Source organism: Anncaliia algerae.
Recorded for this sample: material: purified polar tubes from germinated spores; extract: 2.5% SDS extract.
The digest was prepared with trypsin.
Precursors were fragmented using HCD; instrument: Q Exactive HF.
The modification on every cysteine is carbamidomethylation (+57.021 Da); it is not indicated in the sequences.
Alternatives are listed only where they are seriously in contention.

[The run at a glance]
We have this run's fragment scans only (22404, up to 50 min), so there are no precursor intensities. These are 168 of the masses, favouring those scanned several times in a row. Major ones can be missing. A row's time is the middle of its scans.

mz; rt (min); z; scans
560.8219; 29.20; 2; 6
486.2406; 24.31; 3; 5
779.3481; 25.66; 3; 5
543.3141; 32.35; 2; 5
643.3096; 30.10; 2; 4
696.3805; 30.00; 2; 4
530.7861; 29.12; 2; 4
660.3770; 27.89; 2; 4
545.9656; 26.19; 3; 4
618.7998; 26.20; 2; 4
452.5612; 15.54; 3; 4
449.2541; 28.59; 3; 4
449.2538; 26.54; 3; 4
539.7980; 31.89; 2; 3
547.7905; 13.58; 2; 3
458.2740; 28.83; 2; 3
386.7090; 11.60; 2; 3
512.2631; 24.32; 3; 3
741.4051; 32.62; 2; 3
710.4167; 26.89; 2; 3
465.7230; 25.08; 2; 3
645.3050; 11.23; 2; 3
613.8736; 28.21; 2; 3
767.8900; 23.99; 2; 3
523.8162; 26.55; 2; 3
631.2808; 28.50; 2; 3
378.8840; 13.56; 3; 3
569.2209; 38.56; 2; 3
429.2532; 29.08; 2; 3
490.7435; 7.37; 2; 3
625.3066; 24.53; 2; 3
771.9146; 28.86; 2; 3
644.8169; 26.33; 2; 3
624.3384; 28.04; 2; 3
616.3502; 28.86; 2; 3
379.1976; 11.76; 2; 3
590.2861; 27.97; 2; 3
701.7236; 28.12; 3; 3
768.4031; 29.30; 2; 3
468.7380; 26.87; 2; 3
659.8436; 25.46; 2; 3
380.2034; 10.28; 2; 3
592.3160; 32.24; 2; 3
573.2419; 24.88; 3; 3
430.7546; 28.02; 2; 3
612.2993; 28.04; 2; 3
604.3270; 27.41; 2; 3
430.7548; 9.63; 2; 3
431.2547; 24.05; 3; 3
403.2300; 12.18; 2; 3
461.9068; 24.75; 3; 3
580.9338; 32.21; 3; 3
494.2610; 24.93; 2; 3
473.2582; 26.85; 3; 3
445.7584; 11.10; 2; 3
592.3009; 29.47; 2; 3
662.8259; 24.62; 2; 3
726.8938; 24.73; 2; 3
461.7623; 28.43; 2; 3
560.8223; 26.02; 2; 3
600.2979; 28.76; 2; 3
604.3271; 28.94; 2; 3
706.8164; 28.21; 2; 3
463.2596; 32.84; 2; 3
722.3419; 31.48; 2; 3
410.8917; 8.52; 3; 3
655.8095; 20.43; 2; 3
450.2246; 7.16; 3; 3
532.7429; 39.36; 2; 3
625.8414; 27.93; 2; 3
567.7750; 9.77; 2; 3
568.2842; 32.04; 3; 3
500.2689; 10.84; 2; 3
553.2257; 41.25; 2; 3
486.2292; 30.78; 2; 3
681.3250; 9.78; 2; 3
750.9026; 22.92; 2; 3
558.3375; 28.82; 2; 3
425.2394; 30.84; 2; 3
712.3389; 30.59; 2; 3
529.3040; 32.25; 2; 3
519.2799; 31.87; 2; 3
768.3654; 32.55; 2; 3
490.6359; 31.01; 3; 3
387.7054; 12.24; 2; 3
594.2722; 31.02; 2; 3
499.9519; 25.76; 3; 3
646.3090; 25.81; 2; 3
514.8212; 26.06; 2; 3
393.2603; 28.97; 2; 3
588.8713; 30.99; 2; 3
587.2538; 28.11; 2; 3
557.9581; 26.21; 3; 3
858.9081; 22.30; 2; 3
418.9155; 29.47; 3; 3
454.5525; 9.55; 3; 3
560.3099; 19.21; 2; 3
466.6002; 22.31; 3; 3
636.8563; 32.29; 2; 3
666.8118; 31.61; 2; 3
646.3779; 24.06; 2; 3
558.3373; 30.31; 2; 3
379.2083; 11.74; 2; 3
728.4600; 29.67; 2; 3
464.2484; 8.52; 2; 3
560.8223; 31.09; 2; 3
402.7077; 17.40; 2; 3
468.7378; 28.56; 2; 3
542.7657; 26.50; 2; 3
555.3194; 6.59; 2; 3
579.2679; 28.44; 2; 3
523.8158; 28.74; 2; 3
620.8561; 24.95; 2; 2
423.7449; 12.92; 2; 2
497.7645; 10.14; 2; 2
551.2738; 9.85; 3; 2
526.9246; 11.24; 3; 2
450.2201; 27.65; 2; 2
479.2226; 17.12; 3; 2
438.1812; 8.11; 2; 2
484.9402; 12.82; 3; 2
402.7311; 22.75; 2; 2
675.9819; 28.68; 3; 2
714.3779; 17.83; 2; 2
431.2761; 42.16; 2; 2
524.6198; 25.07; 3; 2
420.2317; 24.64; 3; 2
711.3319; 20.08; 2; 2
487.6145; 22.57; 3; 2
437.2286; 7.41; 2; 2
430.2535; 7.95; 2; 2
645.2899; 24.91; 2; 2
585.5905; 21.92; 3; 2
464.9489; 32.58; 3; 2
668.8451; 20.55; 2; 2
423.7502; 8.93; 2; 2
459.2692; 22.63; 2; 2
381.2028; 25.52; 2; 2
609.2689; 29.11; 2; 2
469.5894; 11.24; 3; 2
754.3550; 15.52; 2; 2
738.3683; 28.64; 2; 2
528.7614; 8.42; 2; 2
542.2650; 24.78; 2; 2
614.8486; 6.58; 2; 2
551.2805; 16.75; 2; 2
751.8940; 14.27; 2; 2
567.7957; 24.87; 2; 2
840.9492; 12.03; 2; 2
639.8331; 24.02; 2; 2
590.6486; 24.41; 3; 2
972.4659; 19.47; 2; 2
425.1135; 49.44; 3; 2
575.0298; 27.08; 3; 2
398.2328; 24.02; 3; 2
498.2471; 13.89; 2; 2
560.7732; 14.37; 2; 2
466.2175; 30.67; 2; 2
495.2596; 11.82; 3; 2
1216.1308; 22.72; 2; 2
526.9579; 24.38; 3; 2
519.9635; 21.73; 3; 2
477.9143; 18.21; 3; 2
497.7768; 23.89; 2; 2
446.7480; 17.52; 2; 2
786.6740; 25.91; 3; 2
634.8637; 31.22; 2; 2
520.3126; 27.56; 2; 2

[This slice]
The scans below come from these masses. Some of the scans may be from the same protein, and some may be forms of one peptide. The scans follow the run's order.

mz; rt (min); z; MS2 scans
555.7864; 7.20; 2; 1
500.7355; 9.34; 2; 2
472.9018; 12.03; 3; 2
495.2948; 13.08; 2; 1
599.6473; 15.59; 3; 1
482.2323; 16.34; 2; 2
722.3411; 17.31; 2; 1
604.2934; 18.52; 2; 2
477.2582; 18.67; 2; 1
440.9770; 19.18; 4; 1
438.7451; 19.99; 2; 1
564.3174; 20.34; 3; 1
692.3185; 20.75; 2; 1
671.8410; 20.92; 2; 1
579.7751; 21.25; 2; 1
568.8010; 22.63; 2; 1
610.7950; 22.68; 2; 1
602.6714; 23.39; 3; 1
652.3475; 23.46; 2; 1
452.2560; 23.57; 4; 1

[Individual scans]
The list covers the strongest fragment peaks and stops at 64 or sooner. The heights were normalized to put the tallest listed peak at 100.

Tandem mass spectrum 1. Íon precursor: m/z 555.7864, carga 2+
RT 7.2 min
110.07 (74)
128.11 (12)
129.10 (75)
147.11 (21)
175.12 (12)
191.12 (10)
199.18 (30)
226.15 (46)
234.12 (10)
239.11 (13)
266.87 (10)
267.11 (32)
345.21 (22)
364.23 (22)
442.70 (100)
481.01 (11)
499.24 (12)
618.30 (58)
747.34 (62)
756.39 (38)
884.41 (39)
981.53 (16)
Suggested sequence: IIHEGTNGNR
Probability: 0.99
Other contenders: none close
Ions assigned:
| m/z | ion |
|---|---|
| 110.07 | imm. H |
| 175.12 | y1 |
| 199.18 | a2 |
| 239.11 | int. HE-CO |
| 267.11 | int. HE |
| 364.23 | b3 |
| 442.70 | y8++ |
| 499.24 | y9++ |
| 618.30 | y6 |
| 747.34 | y7 |
| 884.41 | y8 |

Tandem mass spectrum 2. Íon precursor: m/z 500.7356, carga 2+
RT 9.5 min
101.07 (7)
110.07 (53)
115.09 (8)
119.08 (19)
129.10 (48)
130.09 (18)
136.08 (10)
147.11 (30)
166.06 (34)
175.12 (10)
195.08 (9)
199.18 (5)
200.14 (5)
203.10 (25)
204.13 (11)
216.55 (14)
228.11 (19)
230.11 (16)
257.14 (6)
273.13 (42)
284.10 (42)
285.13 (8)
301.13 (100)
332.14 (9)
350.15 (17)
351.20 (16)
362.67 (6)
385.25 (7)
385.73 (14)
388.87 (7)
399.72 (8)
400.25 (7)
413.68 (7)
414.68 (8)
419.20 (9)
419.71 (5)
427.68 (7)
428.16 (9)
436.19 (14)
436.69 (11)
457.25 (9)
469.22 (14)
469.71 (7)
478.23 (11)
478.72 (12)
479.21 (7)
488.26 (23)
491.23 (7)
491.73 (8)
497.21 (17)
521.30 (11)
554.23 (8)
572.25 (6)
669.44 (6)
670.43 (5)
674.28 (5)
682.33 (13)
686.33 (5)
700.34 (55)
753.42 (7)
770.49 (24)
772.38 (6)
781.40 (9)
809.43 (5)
Suggested sequence: YHPDHFGK
Probability: 0.95
Other contenders: none close
Ions assigned:
| m/z | ion |
|---|---|
| 110.07 | imm. H |
| 129.10 | y1-H2O |
| 130.09 | y1-NH3 |
| 136.08 | imm. Y |
| 147.11 | y1 |
| 204.13 | y2 |
| 257.14 | int. HF-CO |
| 273.13 | a2 |
| 285.13 | int. HF |
| 301.13 | b2 |
| 350.15 | int. HPD |
| 351.20 | y3 |
| 419.20 | y7++ |
| 427.68 | b7++ |
| 488.26 | y4 |
| 491.73 | precursor-H2O++ |
| 497.21 | int. PDHF |
| 554.23 | int. PDHFG |
| 682.33 | y6-H2O |
| 700.34 | y6 |

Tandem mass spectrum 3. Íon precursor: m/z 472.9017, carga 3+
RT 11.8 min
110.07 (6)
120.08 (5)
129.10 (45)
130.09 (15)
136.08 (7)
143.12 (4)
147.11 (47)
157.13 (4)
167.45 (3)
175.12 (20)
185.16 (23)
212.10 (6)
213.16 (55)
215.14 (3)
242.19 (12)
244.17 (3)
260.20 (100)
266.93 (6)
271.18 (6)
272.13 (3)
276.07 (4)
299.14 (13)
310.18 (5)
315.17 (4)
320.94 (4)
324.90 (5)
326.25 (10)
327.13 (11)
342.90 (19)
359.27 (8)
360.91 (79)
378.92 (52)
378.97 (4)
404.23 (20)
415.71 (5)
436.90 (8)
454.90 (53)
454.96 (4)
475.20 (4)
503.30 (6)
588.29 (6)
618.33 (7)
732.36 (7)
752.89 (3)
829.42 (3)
Suggested sequence: AKDCIPNDVTQR
Probability: 0.90
Other contenders: none close
Ions assigned:
| m/z | ion |
|---|---|
| 175.12 | y1 |
| 315.17 | b3 |
| 404.23 | y3 |
| 475.20 | b4 |
| 503.30 | y4 |
| 588.29 | b5 |
| 618.33 | y5 |
| 732.36 | y6 |
| 829.42 | y7 |

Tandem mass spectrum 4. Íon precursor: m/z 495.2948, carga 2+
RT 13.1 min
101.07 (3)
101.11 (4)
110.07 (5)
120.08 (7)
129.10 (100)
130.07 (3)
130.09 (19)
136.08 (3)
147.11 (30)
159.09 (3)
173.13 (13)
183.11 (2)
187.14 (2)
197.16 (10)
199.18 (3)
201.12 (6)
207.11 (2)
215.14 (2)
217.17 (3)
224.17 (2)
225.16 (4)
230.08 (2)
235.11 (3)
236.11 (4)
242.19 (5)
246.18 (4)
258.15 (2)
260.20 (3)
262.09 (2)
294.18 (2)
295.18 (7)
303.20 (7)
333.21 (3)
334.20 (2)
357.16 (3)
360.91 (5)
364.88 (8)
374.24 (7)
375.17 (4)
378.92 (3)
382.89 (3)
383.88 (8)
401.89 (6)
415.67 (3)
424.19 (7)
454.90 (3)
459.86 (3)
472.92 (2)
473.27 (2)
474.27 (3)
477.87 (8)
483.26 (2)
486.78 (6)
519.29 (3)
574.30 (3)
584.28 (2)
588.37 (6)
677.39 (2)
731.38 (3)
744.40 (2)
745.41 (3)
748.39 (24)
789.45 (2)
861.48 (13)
Suggested sequence: KICTLAGVK
Probability: 0.99
Other contenders: none close
Ions assigned:
| m/z | ion |
|---|---|
| 101.11 | a1 |
| 129.10 | y1-H2O |
| 130.09 | y1-NH3 |
| 147.11 | y1 |
| 224.17 | b2-H2O |
| 225.16 | b2-NH3 |
| 242.19 | b2 |
| 246.18 | y2 |
| 303.20 | y3 |
| 357.16 | int. ICT-H2O |
| 374.24 | y4 |
| 375.17 | int. ICT |
| 486.78 | precursor-NH3++ |
| 588.37 | y6 |
| 731.38 | y7-NH3 |
| 744.40 | b7 |
| 748.39 | y7 |
| 861.48 | y8 |

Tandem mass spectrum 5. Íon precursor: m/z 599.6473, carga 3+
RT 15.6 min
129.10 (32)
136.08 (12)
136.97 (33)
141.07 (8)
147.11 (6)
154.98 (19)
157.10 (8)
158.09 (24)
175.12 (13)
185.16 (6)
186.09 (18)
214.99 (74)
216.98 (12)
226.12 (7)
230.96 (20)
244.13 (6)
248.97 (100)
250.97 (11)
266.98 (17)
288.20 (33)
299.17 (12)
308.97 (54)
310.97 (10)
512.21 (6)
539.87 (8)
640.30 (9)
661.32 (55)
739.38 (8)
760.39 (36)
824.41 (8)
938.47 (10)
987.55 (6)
Suggested sequence: NAIKPQGDNVVGSNDLR
Probability: 0.99
Other contenders: none close
Ions assigned:
| m/z | ion |
|---|---|
| 158.09 | a2 |
| 175.12 | y1 |
| 186.09 | b2 |
| 226.12 | int. VGS-H2O |
| 244.13 | int. VGS |
| 288.20 | y2 |
| 299.17 | b3 |
| 512.21 | int. PQGDN |
| 661.32 | y6 |
| 760.39 | y7 |
| 938.47 | b9 |

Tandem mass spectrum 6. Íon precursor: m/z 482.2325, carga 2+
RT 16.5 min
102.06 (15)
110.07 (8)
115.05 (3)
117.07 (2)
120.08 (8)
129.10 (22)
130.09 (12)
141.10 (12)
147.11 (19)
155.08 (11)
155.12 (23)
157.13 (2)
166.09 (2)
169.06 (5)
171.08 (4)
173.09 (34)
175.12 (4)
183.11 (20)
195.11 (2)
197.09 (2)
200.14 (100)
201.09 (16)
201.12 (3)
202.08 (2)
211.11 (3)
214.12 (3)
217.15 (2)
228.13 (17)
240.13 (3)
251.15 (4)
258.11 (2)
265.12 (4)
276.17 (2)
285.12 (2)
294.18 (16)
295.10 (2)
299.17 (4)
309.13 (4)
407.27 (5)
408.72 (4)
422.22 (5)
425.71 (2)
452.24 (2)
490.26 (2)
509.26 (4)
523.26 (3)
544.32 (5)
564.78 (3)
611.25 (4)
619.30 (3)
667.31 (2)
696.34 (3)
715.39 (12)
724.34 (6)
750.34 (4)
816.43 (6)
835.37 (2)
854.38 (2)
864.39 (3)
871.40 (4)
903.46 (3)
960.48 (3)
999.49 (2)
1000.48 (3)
Suggested sequence: VNMEDISR
Probability: 0.90
Other contenders: none close
Ions assigned:
| m/z | ion |
|---|---|
| 102.06 | imm. E |
| 175.12 | y1 |
| 197.09 | b2-NH3 |
| 214.12 | b2 |
| 490.26 | y4 |
| 619.30 | y5 |
| 750.34 | y6 |
| 864.39 | y7 |

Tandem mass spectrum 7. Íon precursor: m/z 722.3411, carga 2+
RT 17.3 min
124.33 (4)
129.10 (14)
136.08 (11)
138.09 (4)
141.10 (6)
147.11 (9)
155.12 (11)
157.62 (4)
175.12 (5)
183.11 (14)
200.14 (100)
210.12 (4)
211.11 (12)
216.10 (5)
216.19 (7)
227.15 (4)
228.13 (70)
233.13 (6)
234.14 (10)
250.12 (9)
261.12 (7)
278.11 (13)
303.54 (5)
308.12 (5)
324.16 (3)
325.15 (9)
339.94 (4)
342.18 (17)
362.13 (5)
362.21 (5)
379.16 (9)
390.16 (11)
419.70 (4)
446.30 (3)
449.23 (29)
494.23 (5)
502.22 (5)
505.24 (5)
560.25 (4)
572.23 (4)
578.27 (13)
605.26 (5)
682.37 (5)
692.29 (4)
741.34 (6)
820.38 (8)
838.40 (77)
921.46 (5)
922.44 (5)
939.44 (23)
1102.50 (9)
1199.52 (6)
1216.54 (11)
Suggested sequence: NLNYTPYESQSK
Probability: 0.99
Other contenders: none close
Ions assigned:
| m/z | ion |
|---|---|
| 129.10 | y1-H2O |
| 136.08 | imm. Y |
| 147.11 | y1 |
| 200.14 | a2 |
| 210.12 | b2-H2O |
| 211.11 | b2-NH3 |
| 216.10 | int. SQ |
| 228.13 | b2 |
| 233.13 | int. PY-CO |
| 234.14 | y2 |
| 250.12 | int. NY-CO |
| 261.12 | int. PY |
| 278.11 | int. NY |
| 324.16 | b3-H2O |
| 325.15 | b3-NH3 |
| 342.18 | b3 |
| 362.21 | y3 |
| 379.16 | int. NYT |
| 390.16 | int. PYE |
| 419.70 | y7++ |
| 449.23 | y4 |
| 505.24 | b4 |
| 578.27 | y5 |
| 605.26 | int. PYESQ |
| 741.34 | y6 |
| 820.38 | y7-H2O |
| 838.40 | y7 |
| 939.44 | y8 |
| 1102.50 | y9 |
| 1199.52 | y10-NH3 |
| 1216.54 | y10 |

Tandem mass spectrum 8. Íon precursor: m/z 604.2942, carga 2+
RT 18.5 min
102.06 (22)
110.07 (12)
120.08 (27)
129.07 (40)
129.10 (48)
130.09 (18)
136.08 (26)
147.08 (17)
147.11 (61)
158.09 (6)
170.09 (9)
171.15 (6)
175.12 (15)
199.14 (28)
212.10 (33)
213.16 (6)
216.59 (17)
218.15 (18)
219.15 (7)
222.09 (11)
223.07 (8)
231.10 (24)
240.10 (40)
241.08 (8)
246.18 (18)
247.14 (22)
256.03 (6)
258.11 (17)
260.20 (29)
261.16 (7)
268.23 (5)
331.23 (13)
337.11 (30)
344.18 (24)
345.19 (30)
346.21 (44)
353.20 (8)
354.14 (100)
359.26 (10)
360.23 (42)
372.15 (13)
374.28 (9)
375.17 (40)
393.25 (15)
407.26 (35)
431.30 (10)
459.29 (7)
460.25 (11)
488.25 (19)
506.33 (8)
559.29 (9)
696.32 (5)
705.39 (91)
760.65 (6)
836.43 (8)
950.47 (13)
Suggested sequence: EQNMPNYLAK
Probability: 0.99
Other contenders: none close
Ions assigned:
| m/z | ion |
|---|---|
| 102.06 | a1 |
| 129.10 | y1-H2O |
| 130.09 | y1-NH3 |
| 136.08 | imm. Y |
| 147.11 | y1 |
| 218.15 | y2 |
| 240.10 | b2-H2O |
| 241.08 | b2-NH3 |
| 258.11 | b2 |
| 331.23 | y3 |
| 353.20 | y6++ |
| 354.14 | b3-H2O |
| 372.15 | b3 |
| 375.17 | int. PNY |
| 488.25 | int. PNYL |
| 559.29 | int. PNYLA |
| 705.39 | y6 |
| 836.43 | y7 |
| 950.47 | y8 |

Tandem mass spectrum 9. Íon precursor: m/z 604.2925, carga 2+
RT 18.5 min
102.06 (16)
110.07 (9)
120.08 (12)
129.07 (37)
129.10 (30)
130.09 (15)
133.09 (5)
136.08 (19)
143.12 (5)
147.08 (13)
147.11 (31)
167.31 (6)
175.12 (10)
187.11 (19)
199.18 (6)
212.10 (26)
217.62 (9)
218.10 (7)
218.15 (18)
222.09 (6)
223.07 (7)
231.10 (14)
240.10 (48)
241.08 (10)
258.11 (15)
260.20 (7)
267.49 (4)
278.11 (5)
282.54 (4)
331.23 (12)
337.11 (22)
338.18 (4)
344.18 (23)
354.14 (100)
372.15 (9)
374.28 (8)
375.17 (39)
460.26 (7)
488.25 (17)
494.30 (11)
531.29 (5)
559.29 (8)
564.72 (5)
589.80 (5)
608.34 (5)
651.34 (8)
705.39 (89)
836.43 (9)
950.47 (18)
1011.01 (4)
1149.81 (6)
Same precursor as scan 8 and at about the same time. The peaks in common include scan 8's b2, b3, y1, y2, y3, y6, y7 and y8.
Suggested sequence: EQNMPNYLAK
Probability: 0.99
Other contenders: none close
Ions assigned:
| m/z | ion |
|---|---|
| 102.06 | a1 |
| 129.10 | y1-H2O |
| 130.09 | y1-NH3 |
| 136.08 | imm. Y |
| 147.11 | y1 |
| 212.10 | int. PN |
| 218.15 | y2 |
| 240.10 | b2-H2O |
| 241.08 | b2-NH3 |
| 258.11 | b2 |
| 278.11 | int. NY |
| 331.23 | y3 |
| 354.14 | b3-H2O |
| 372.15 | b3 |
| 375.17 | int. PNY |
| 488.25 | int. PNYL |
| 494.30 | y4 |
| 559.29 | int. PNYLA |
| 608.34 | y5 |
| 705.39 | y6 |
| 836.43 | y7 |
| 950.47 | y8 |

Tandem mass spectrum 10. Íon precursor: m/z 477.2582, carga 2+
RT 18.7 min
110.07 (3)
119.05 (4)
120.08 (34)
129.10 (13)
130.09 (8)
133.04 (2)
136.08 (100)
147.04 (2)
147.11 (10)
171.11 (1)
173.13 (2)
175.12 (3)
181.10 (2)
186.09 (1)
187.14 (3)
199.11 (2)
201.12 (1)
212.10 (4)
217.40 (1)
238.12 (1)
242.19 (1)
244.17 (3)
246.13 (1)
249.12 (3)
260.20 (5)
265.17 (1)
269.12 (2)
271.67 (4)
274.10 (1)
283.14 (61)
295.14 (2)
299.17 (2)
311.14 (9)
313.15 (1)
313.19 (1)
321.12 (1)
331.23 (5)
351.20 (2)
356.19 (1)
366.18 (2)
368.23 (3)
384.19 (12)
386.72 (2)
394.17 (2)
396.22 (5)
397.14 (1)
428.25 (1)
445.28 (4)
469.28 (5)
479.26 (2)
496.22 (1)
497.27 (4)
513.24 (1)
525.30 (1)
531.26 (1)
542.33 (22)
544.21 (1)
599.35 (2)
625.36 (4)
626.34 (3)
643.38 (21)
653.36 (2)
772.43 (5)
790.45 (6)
Suggested sequence: YFTPNAIK
Probability: 0.99
Other contenders: none close
Ions assigned:
| m/z | ion |
|---|---|
| 120.08 | imm. F |
| 129.10 | y1-H2O |
| 130.09 | y1-NH3 |
| 136.08 | imm. Y |
| 147.11 | y1 |
| 171.11 | int. TP-CO |
| 181.10 | int. TP-H2O |
| 186.09 | int. NA |
| 199.11 | int. TP |
| 212.10 | int. PN |
| 242.19 | y2-H2O |
| 249.12 | int. FT |
| 260.20 | y2 |
| 271.67 | y5++ |
| 283.14 | a2 |
| 295.14 | int. TPN-H2O |
| 299.17 | int. NAI |
| 311.14 | b2 |
| 313.15 | int. TPN |
| 313.19 | y6-H2O++ |
| 331.23 | y3 |
| 384.19 | a3 |
| 386.72 | y7-H2O++ |
| 394.17 | b3-H2O |
| 396.22 | int. PNAI |
| 428.25 | y4-NH3 |
| 445.28 | y4 |
| 525.30 | y5-NH3 |
| 542.33 | y5 |
| 625.36 | y6-H2O |
| 643.38 | y6 |
| 772.43 | y7-H2O |
| 790.45 | y7 |

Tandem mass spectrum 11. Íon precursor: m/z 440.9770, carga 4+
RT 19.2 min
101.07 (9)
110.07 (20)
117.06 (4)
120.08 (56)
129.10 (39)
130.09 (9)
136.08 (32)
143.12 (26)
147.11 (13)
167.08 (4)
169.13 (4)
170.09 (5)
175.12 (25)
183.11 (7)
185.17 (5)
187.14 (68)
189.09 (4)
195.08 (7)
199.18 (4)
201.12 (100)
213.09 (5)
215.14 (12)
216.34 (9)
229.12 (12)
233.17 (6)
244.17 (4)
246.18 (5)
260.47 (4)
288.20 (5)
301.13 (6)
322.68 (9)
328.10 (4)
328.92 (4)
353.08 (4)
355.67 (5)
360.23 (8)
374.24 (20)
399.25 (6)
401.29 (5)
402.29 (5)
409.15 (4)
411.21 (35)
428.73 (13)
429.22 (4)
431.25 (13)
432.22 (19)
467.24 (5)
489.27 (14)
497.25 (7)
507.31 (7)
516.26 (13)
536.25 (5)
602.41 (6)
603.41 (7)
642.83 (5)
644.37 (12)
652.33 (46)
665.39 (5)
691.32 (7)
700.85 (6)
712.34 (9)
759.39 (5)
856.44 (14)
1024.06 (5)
Suggested sequence: TLFDKYHPDHFGKR
Probability: 0.99
Other contenders: none close
Ions assigned:
| m/z | ion |
|---|---|
| 110.07 | imm. H |
| 120.08 | imm. F |
| 136.08 | imm. Y |
| 175.12 | y1 |
| 187.14 | a2 |
| 215.14 | b2 |
| 322.68 | y5++ |
| 360.23 | y3 |
| 428.73 | y7++ |
| 467.24 | y11+++ |
| 497.25 | y8++ |
| 507.31 | y4 |
| 516.26 | y12+++ |
| 642.83 | y10++ |
| 644.37 | y5 |
| 759.39 | y6 |
| 856.44 | y7 |

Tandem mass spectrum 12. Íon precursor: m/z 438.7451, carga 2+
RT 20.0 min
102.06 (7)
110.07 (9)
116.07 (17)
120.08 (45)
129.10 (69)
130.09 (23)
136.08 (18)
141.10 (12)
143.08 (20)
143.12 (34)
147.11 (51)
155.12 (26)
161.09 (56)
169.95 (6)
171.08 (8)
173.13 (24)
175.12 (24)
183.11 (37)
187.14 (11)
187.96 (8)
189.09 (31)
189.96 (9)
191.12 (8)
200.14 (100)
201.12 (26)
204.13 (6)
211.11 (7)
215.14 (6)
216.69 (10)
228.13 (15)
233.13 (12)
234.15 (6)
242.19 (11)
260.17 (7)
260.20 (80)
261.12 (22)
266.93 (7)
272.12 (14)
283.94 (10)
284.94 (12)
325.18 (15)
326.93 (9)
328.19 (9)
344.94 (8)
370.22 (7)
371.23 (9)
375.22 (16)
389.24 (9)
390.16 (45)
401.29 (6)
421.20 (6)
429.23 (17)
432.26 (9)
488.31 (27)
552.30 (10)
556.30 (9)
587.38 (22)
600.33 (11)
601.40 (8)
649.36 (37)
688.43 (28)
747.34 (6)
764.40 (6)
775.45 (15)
Suggested sequence: unidentified

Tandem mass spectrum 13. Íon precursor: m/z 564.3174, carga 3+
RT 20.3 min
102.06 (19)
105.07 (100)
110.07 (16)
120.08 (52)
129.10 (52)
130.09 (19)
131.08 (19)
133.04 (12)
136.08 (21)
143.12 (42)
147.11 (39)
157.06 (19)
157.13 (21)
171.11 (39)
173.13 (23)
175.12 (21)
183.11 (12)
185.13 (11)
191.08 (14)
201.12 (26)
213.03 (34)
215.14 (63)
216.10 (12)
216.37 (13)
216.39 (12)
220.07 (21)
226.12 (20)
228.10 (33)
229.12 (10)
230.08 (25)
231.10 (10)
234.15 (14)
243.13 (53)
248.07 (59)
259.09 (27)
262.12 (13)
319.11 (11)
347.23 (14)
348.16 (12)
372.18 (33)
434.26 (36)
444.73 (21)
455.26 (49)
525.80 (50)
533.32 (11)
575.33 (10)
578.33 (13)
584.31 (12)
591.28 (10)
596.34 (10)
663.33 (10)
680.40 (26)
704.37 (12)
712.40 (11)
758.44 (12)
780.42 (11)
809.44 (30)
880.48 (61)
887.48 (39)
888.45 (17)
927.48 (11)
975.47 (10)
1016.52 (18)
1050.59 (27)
Suggested sequence: VAIEEVPQIKEPPNK
Probability: 0.99
Other contenders: none close
Ions assigned:
| m/z | ion |
|---|---|
| 102.06 | imm. E |
| 129.10 | y1-H2O |
| 130.09 | y1-NH3 |
| 131.08 | y2++ |
| 143.12 | a2 |
| 147.11 | y1 |
| 171.11 | b2 |
| 372.18 | int. IEE |
| 455.26 | y4 |
| 525.80 | y9++ |
| 575.33 | y10++ |
| 584.31 | y5 |
| 596.34 | int. PQIKE |
| 704.37 | y12++ |
| 712.40 | y6 |
| 1050.59 | y9 |

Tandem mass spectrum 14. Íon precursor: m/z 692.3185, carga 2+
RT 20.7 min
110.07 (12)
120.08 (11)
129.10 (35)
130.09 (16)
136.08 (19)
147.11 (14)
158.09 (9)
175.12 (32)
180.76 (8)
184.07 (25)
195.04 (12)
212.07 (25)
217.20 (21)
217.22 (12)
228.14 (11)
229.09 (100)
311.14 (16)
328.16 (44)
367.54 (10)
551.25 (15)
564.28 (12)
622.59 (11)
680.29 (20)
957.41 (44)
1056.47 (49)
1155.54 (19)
Suggested sequence: NNVVNYENFDR
Probability: 0.99
Other contenders: none close
Ions assigned:
| m/z | ion |
|---|---|
| 120.08 | imm. F |
| 136.08 | imm. Y |
| 158.09 | y1-NH3 |
| 175.12 | y1 |
| 212.07 | b2-NH3 |
| 229.09 | b2 |
| 311.14 | b3-NH3 |
| 328.16 | b3 |
| 551.25 | y4 |
| 680.29 | y5 |
| 957.41 | y7 |
| 1056.47 | y8 |
| 1155.54 | y9 |

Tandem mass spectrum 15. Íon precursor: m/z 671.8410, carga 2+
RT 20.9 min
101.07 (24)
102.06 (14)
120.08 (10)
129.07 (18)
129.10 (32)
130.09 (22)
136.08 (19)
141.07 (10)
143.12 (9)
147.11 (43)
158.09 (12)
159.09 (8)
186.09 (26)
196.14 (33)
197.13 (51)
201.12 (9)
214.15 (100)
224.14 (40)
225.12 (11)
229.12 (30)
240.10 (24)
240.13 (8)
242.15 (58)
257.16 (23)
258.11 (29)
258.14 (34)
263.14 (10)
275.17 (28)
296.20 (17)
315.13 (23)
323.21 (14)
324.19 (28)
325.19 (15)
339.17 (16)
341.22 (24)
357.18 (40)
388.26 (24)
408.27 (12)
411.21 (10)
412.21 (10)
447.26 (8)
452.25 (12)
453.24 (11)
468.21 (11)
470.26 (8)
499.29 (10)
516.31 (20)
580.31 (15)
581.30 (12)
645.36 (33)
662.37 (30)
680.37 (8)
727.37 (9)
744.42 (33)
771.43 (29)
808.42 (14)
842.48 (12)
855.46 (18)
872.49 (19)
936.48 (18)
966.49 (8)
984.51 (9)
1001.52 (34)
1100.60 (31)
Suggested sequence: NAEWAPQVNVSK
Probability: 0.90
Other contenders: none close
Ions assigned:
| m/z | ion |
|---|---|
| 101.07 | imm. Q |
| 102.06 | imm. E |
| 129.10 | y1-H2O |
| 130.09 | y1-NH3 |
| 147.11 | y1 |
| 158.09 | a2 |
| 159.09 | imm. W |
| 186.09 | b2 |
| 315.13 | b3 |
| 447.26 | y4 |
| 771.43 | y7 |
| 842.48 | y8 |

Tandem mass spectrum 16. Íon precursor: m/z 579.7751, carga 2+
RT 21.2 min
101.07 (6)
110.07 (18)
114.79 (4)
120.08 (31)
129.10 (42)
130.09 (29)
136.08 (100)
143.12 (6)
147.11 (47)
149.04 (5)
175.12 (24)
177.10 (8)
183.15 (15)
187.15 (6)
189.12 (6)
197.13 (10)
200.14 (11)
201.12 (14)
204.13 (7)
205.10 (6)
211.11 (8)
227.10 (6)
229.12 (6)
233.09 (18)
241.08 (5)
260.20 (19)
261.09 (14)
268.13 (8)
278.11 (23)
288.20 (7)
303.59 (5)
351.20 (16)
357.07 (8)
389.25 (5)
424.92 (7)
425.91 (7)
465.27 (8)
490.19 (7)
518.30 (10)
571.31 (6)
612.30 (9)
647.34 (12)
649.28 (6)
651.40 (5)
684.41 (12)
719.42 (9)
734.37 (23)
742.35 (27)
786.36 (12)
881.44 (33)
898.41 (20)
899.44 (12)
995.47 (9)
Suggested sequence: YNFSEETLR
Probability: 0.99
Other contenders: none close
Ions assigned:
| m/z | ion |
|---|---|
| 120.08 | imm. F |
| 136.08 | imm. Y |
| 175.12 | y1 |
| 261.09 | b2-NH3 |
| 278.11 | b2 |
| 288.20 | y2 |
| 389.25 | y3 |
| 518.30 | y4 |
| 647.34 | y5 |
| 734.37 | y6 |
| 881.44 | y7 |

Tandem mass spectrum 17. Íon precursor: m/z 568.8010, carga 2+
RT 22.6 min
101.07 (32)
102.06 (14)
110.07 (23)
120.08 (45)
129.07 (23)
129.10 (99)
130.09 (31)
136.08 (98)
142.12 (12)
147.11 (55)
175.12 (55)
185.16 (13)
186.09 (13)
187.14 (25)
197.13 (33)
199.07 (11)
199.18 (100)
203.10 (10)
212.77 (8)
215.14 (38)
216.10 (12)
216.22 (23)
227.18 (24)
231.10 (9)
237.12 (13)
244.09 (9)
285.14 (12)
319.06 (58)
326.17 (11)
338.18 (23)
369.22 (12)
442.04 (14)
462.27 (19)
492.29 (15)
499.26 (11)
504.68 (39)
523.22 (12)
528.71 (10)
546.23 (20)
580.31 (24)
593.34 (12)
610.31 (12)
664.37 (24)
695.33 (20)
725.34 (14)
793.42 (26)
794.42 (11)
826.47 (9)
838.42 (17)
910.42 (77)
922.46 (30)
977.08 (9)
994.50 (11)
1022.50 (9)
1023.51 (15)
Suggested sequence: LLSQDLEYR
Probability: 0.85
Other contenders: anything else (prob. 0.15)
Ions assigned:
| m/z | ion |
|---|---|
| 101.07 | imm. Q |
| 102.06 | imm. E |
| 136.08 | imm. Y |
| 175.12 | y1 |
| 199.18 | a2 |
| 227.18 | b2 |
| 338.18 | y2 |
| 580.31 | y4 |
| 695.33 | y5 |
| 910.42 | y7 |
| 1023.51 | y8 |

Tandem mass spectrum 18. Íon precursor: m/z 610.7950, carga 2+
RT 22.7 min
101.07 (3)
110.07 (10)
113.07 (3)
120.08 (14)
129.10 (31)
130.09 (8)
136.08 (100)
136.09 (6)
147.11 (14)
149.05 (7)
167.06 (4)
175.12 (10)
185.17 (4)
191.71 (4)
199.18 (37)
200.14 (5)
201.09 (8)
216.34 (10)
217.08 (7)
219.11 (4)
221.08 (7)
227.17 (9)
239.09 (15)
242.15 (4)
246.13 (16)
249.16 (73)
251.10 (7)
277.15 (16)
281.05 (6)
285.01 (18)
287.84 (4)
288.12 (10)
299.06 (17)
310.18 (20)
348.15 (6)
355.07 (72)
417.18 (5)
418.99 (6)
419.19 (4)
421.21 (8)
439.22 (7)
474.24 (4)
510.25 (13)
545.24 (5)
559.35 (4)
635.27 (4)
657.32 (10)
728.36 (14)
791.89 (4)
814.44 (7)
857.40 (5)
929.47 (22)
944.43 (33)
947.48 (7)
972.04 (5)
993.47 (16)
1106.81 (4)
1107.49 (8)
Suggested sequence: IYSEAFAEYK
Probability: 0.99
Other contenders: none close
Ions assigned:
| m/z | ion |
|---|---|
| 120.08 | imm. F |
| 129.10 | y1-H2O |
| 130.09 | y1-NH3 |
| 136.08 | imm. Y |
| 147.11 | y1 |
| 201.09 | int. EA |
| 217.08 | int. SE |
| 219.11 | int. AF |
| 249.16 | a2 |
| 251.10 | int. YS |
| 277.15 | b2 |
| 288.12 | int. SEA |
| 310.18 | y2 |
| 348.15 | int. EAF |
| 421.21 | y3-H2O |
| 439.22 | y3 |
| 510.25 | y4 |
| 545.24 | y9-H2O++ |
| 657.32 | y5 |
| 728.36 | y6 |
| 857.40 | y7 |
| 944.43 | y8 |
| 1107.49 | y9 |

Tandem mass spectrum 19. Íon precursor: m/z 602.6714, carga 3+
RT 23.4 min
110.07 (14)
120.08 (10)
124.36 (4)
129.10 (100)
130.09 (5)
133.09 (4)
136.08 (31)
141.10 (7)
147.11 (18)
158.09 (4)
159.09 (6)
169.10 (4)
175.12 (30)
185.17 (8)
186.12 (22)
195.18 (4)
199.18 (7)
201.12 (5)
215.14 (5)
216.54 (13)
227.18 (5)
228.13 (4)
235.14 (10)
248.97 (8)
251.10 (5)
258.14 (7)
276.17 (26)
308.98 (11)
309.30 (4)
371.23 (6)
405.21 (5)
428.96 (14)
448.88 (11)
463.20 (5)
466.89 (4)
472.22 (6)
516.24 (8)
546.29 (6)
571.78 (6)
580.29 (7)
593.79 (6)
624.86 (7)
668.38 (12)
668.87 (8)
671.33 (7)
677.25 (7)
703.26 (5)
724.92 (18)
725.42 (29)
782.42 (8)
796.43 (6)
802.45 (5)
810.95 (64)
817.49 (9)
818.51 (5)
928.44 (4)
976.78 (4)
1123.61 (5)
Suggested sequence: GKGDLSFQRPIVVYAR
Probability: 0.90
Other contenders: none close
Ions assigned:
| m/z | ion |
|---|---|
| 120.08 | imm. F |
| 136.08 | imm. Y |
| 158.09 | y1-NH3 |
| 169.10 | b2-NH3 |
| 175.12 | y1 |
| 186.12 | b2 |
| 624.86 | y10++ |
| 668.38 | y11++ |
| 724.92 | y12++ |
| 725.42 | y12++ isotope |
| 810.95 | y14++ |
| 817.49 | y7 |

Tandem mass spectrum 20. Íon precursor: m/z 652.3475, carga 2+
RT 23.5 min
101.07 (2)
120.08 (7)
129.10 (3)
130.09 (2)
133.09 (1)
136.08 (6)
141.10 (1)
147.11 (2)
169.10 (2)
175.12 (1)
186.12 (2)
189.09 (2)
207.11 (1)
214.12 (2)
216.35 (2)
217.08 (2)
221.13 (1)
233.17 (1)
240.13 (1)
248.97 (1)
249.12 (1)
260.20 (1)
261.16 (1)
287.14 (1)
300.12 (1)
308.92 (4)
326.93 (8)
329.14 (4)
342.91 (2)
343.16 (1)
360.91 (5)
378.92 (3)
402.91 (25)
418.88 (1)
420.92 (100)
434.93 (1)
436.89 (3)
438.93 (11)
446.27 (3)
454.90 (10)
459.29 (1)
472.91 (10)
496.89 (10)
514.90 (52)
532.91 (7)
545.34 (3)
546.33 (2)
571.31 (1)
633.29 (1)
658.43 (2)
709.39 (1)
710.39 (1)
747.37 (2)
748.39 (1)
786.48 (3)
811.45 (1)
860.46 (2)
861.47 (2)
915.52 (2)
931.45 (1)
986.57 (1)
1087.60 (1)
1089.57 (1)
Suggested sequence: SETAEQIVGITR
Probability: 0.90
Other contenders: none close
Ions assigned:
| m/z | ion |
|---|---|
| 101.07 | imm. Q |
| 175.12 | y1 |
| 189.09 | a2 |
| 217.08 | b2 |
| 300.12 | b3-H2O |
| 446.27 | y4 |
| 545.34 | y5 |
| 658.43 | y6 |
| 786.48 | y7 |
| 915.52 | y8 |
| 986.57 | y9 |
| 1087.60 | y10 |

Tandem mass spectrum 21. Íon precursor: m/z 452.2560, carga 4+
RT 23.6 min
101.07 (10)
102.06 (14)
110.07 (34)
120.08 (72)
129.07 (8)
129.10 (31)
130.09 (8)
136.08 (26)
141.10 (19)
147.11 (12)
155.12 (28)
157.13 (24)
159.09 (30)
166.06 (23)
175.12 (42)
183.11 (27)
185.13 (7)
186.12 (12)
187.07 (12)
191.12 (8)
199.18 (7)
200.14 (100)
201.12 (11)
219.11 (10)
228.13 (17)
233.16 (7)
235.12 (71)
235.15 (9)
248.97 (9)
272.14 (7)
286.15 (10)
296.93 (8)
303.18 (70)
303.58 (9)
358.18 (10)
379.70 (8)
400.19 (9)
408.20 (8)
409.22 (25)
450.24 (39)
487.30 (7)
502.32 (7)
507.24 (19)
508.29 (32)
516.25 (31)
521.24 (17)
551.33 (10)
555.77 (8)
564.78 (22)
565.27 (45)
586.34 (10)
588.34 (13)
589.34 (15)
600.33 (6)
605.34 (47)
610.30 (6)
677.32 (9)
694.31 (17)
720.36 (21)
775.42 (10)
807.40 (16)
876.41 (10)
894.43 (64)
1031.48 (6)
Suggested sequence: GKGDLSFQRPIVVYAR
Probability: 0.85
Other contenders: anything else (prob. 0.15)
Ions assigned:
| m/z | ion |
|---|---|
| 101.07 | imm. Q |
| 120.08 | imm. F |
| 136.08 | imm. Y |
| 175.12 | y1 |
| 186.12 | b2 |
| 409.22 | y3 |
| 487.30 | y8++ |
| 508.29 | y4 |
| 551.33 | y9++ |
| 600.33 | b11++ |

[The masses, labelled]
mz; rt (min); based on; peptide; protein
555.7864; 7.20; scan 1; IIHEGTNGNR; Ricin B lectin domain-containing protein (A0A059EYA7)
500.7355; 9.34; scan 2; YHPDHFGK; Large ribosomal subunit protein uL15/eL18 domain-containing protein (A0A059EZA4)
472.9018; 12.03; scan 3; AKDCIPNDVTQR; Ricin B lectin domain-containing protein (A0A059EYA7)
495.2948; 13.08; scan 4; KICTLAGVK; Small ribosomal subunit protein uS5 (A0A059F3J8)
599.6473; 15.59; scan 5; NAIKPQGDNVVGSNDLR; Ricin B lectin domain-containing protein (A0A059EYA7)
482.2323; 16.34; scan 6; VNMEDISR; Small ribosomal subunit protein uS5 (A0A059F3J8)
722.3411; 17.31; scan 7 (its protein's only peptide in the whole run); NLNYTPYESQSK; Uncharacterized protein (A0A059EX84) (rests on one peptide)
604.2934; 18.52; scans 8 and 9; EQNMPNYLAK; Preprotein translocase, SecY subunit (A0A059F5E1)
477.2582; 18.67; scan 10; YFTPNAIK; Large ribosomal subunit protein uL15/eL18 domain-containing protein (A0A059EZA4)
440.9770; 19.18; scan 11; TLFDKYHPDHFGKR; Large ribosomal subunit protein uL15/eL18 domain-containing protein (A0A059EZA4)
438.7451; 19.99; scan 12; no label; -
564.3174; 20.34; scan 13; VAIEEVPQIKEPPNK; Ricin B lectin domain-containing protein (A0A059EYA7)
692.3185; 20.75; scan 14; NNVVNYENFDR; phenylalanine--tRNA ligase (A0A059F0S2)
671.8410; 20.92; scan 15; NAEWAPQVNVSK; Large ribosomal subunit protein uL15/eL18 domain-containing protein (A0A059EZA4)
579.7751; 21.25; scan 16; YNFSEETLR; Calponin-homology (CH) domain-containing protein (A0A059F137)
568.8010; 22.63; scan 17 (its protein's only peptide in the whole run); LLSQDLEYR; TATA box binding protein associated factor (TAF) histone-like fold domain-containing protein (A0A059EWL6) (rests on one peptide)
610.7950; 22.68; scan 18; IYSEAFAEYK; HMG box domain-containing protein (A0A059F3B8)
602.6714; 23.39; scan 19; GKGDLSFQRPIVVYAR; Large ribosomal subunit protein uL15/eL18 domain-containing protein (A0A059EZA4)
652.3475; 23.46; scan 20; SETAEQIVGITR; (d)CMP kinase (A0A059EXP5)
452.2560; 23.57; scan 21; GKGDLSFQRPIVVYAR; Large ribosomal subunit protein uL15/eL18 domain-containing protein (A0A059EZA4)

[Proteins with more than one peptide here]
- Scans 1, 3, 5 and 13: 4 peptides of Ricin B lectin domain-containing protein (H312_02904, A0A059EYA7). These scans cover residues 24-50, 130-141 and 285-299 of its 417 residues.
- Scans 2, 10, 11, 15, 19 and 21: 5 peptides of Large ribosomal subunit protein uL15/eL18 domain-containing protein (H312_02214, A0A059EZA4). These scans cover residues 43-56, 66-77 and 112-135 of its 148 residues.
- Scans 4 and 6: 2 peptides of Small ribosomal subunit protein uS5 (H312_00850, A0A059F3J8). These scans cover residues 39-46 and 175-183 of its 246 residues.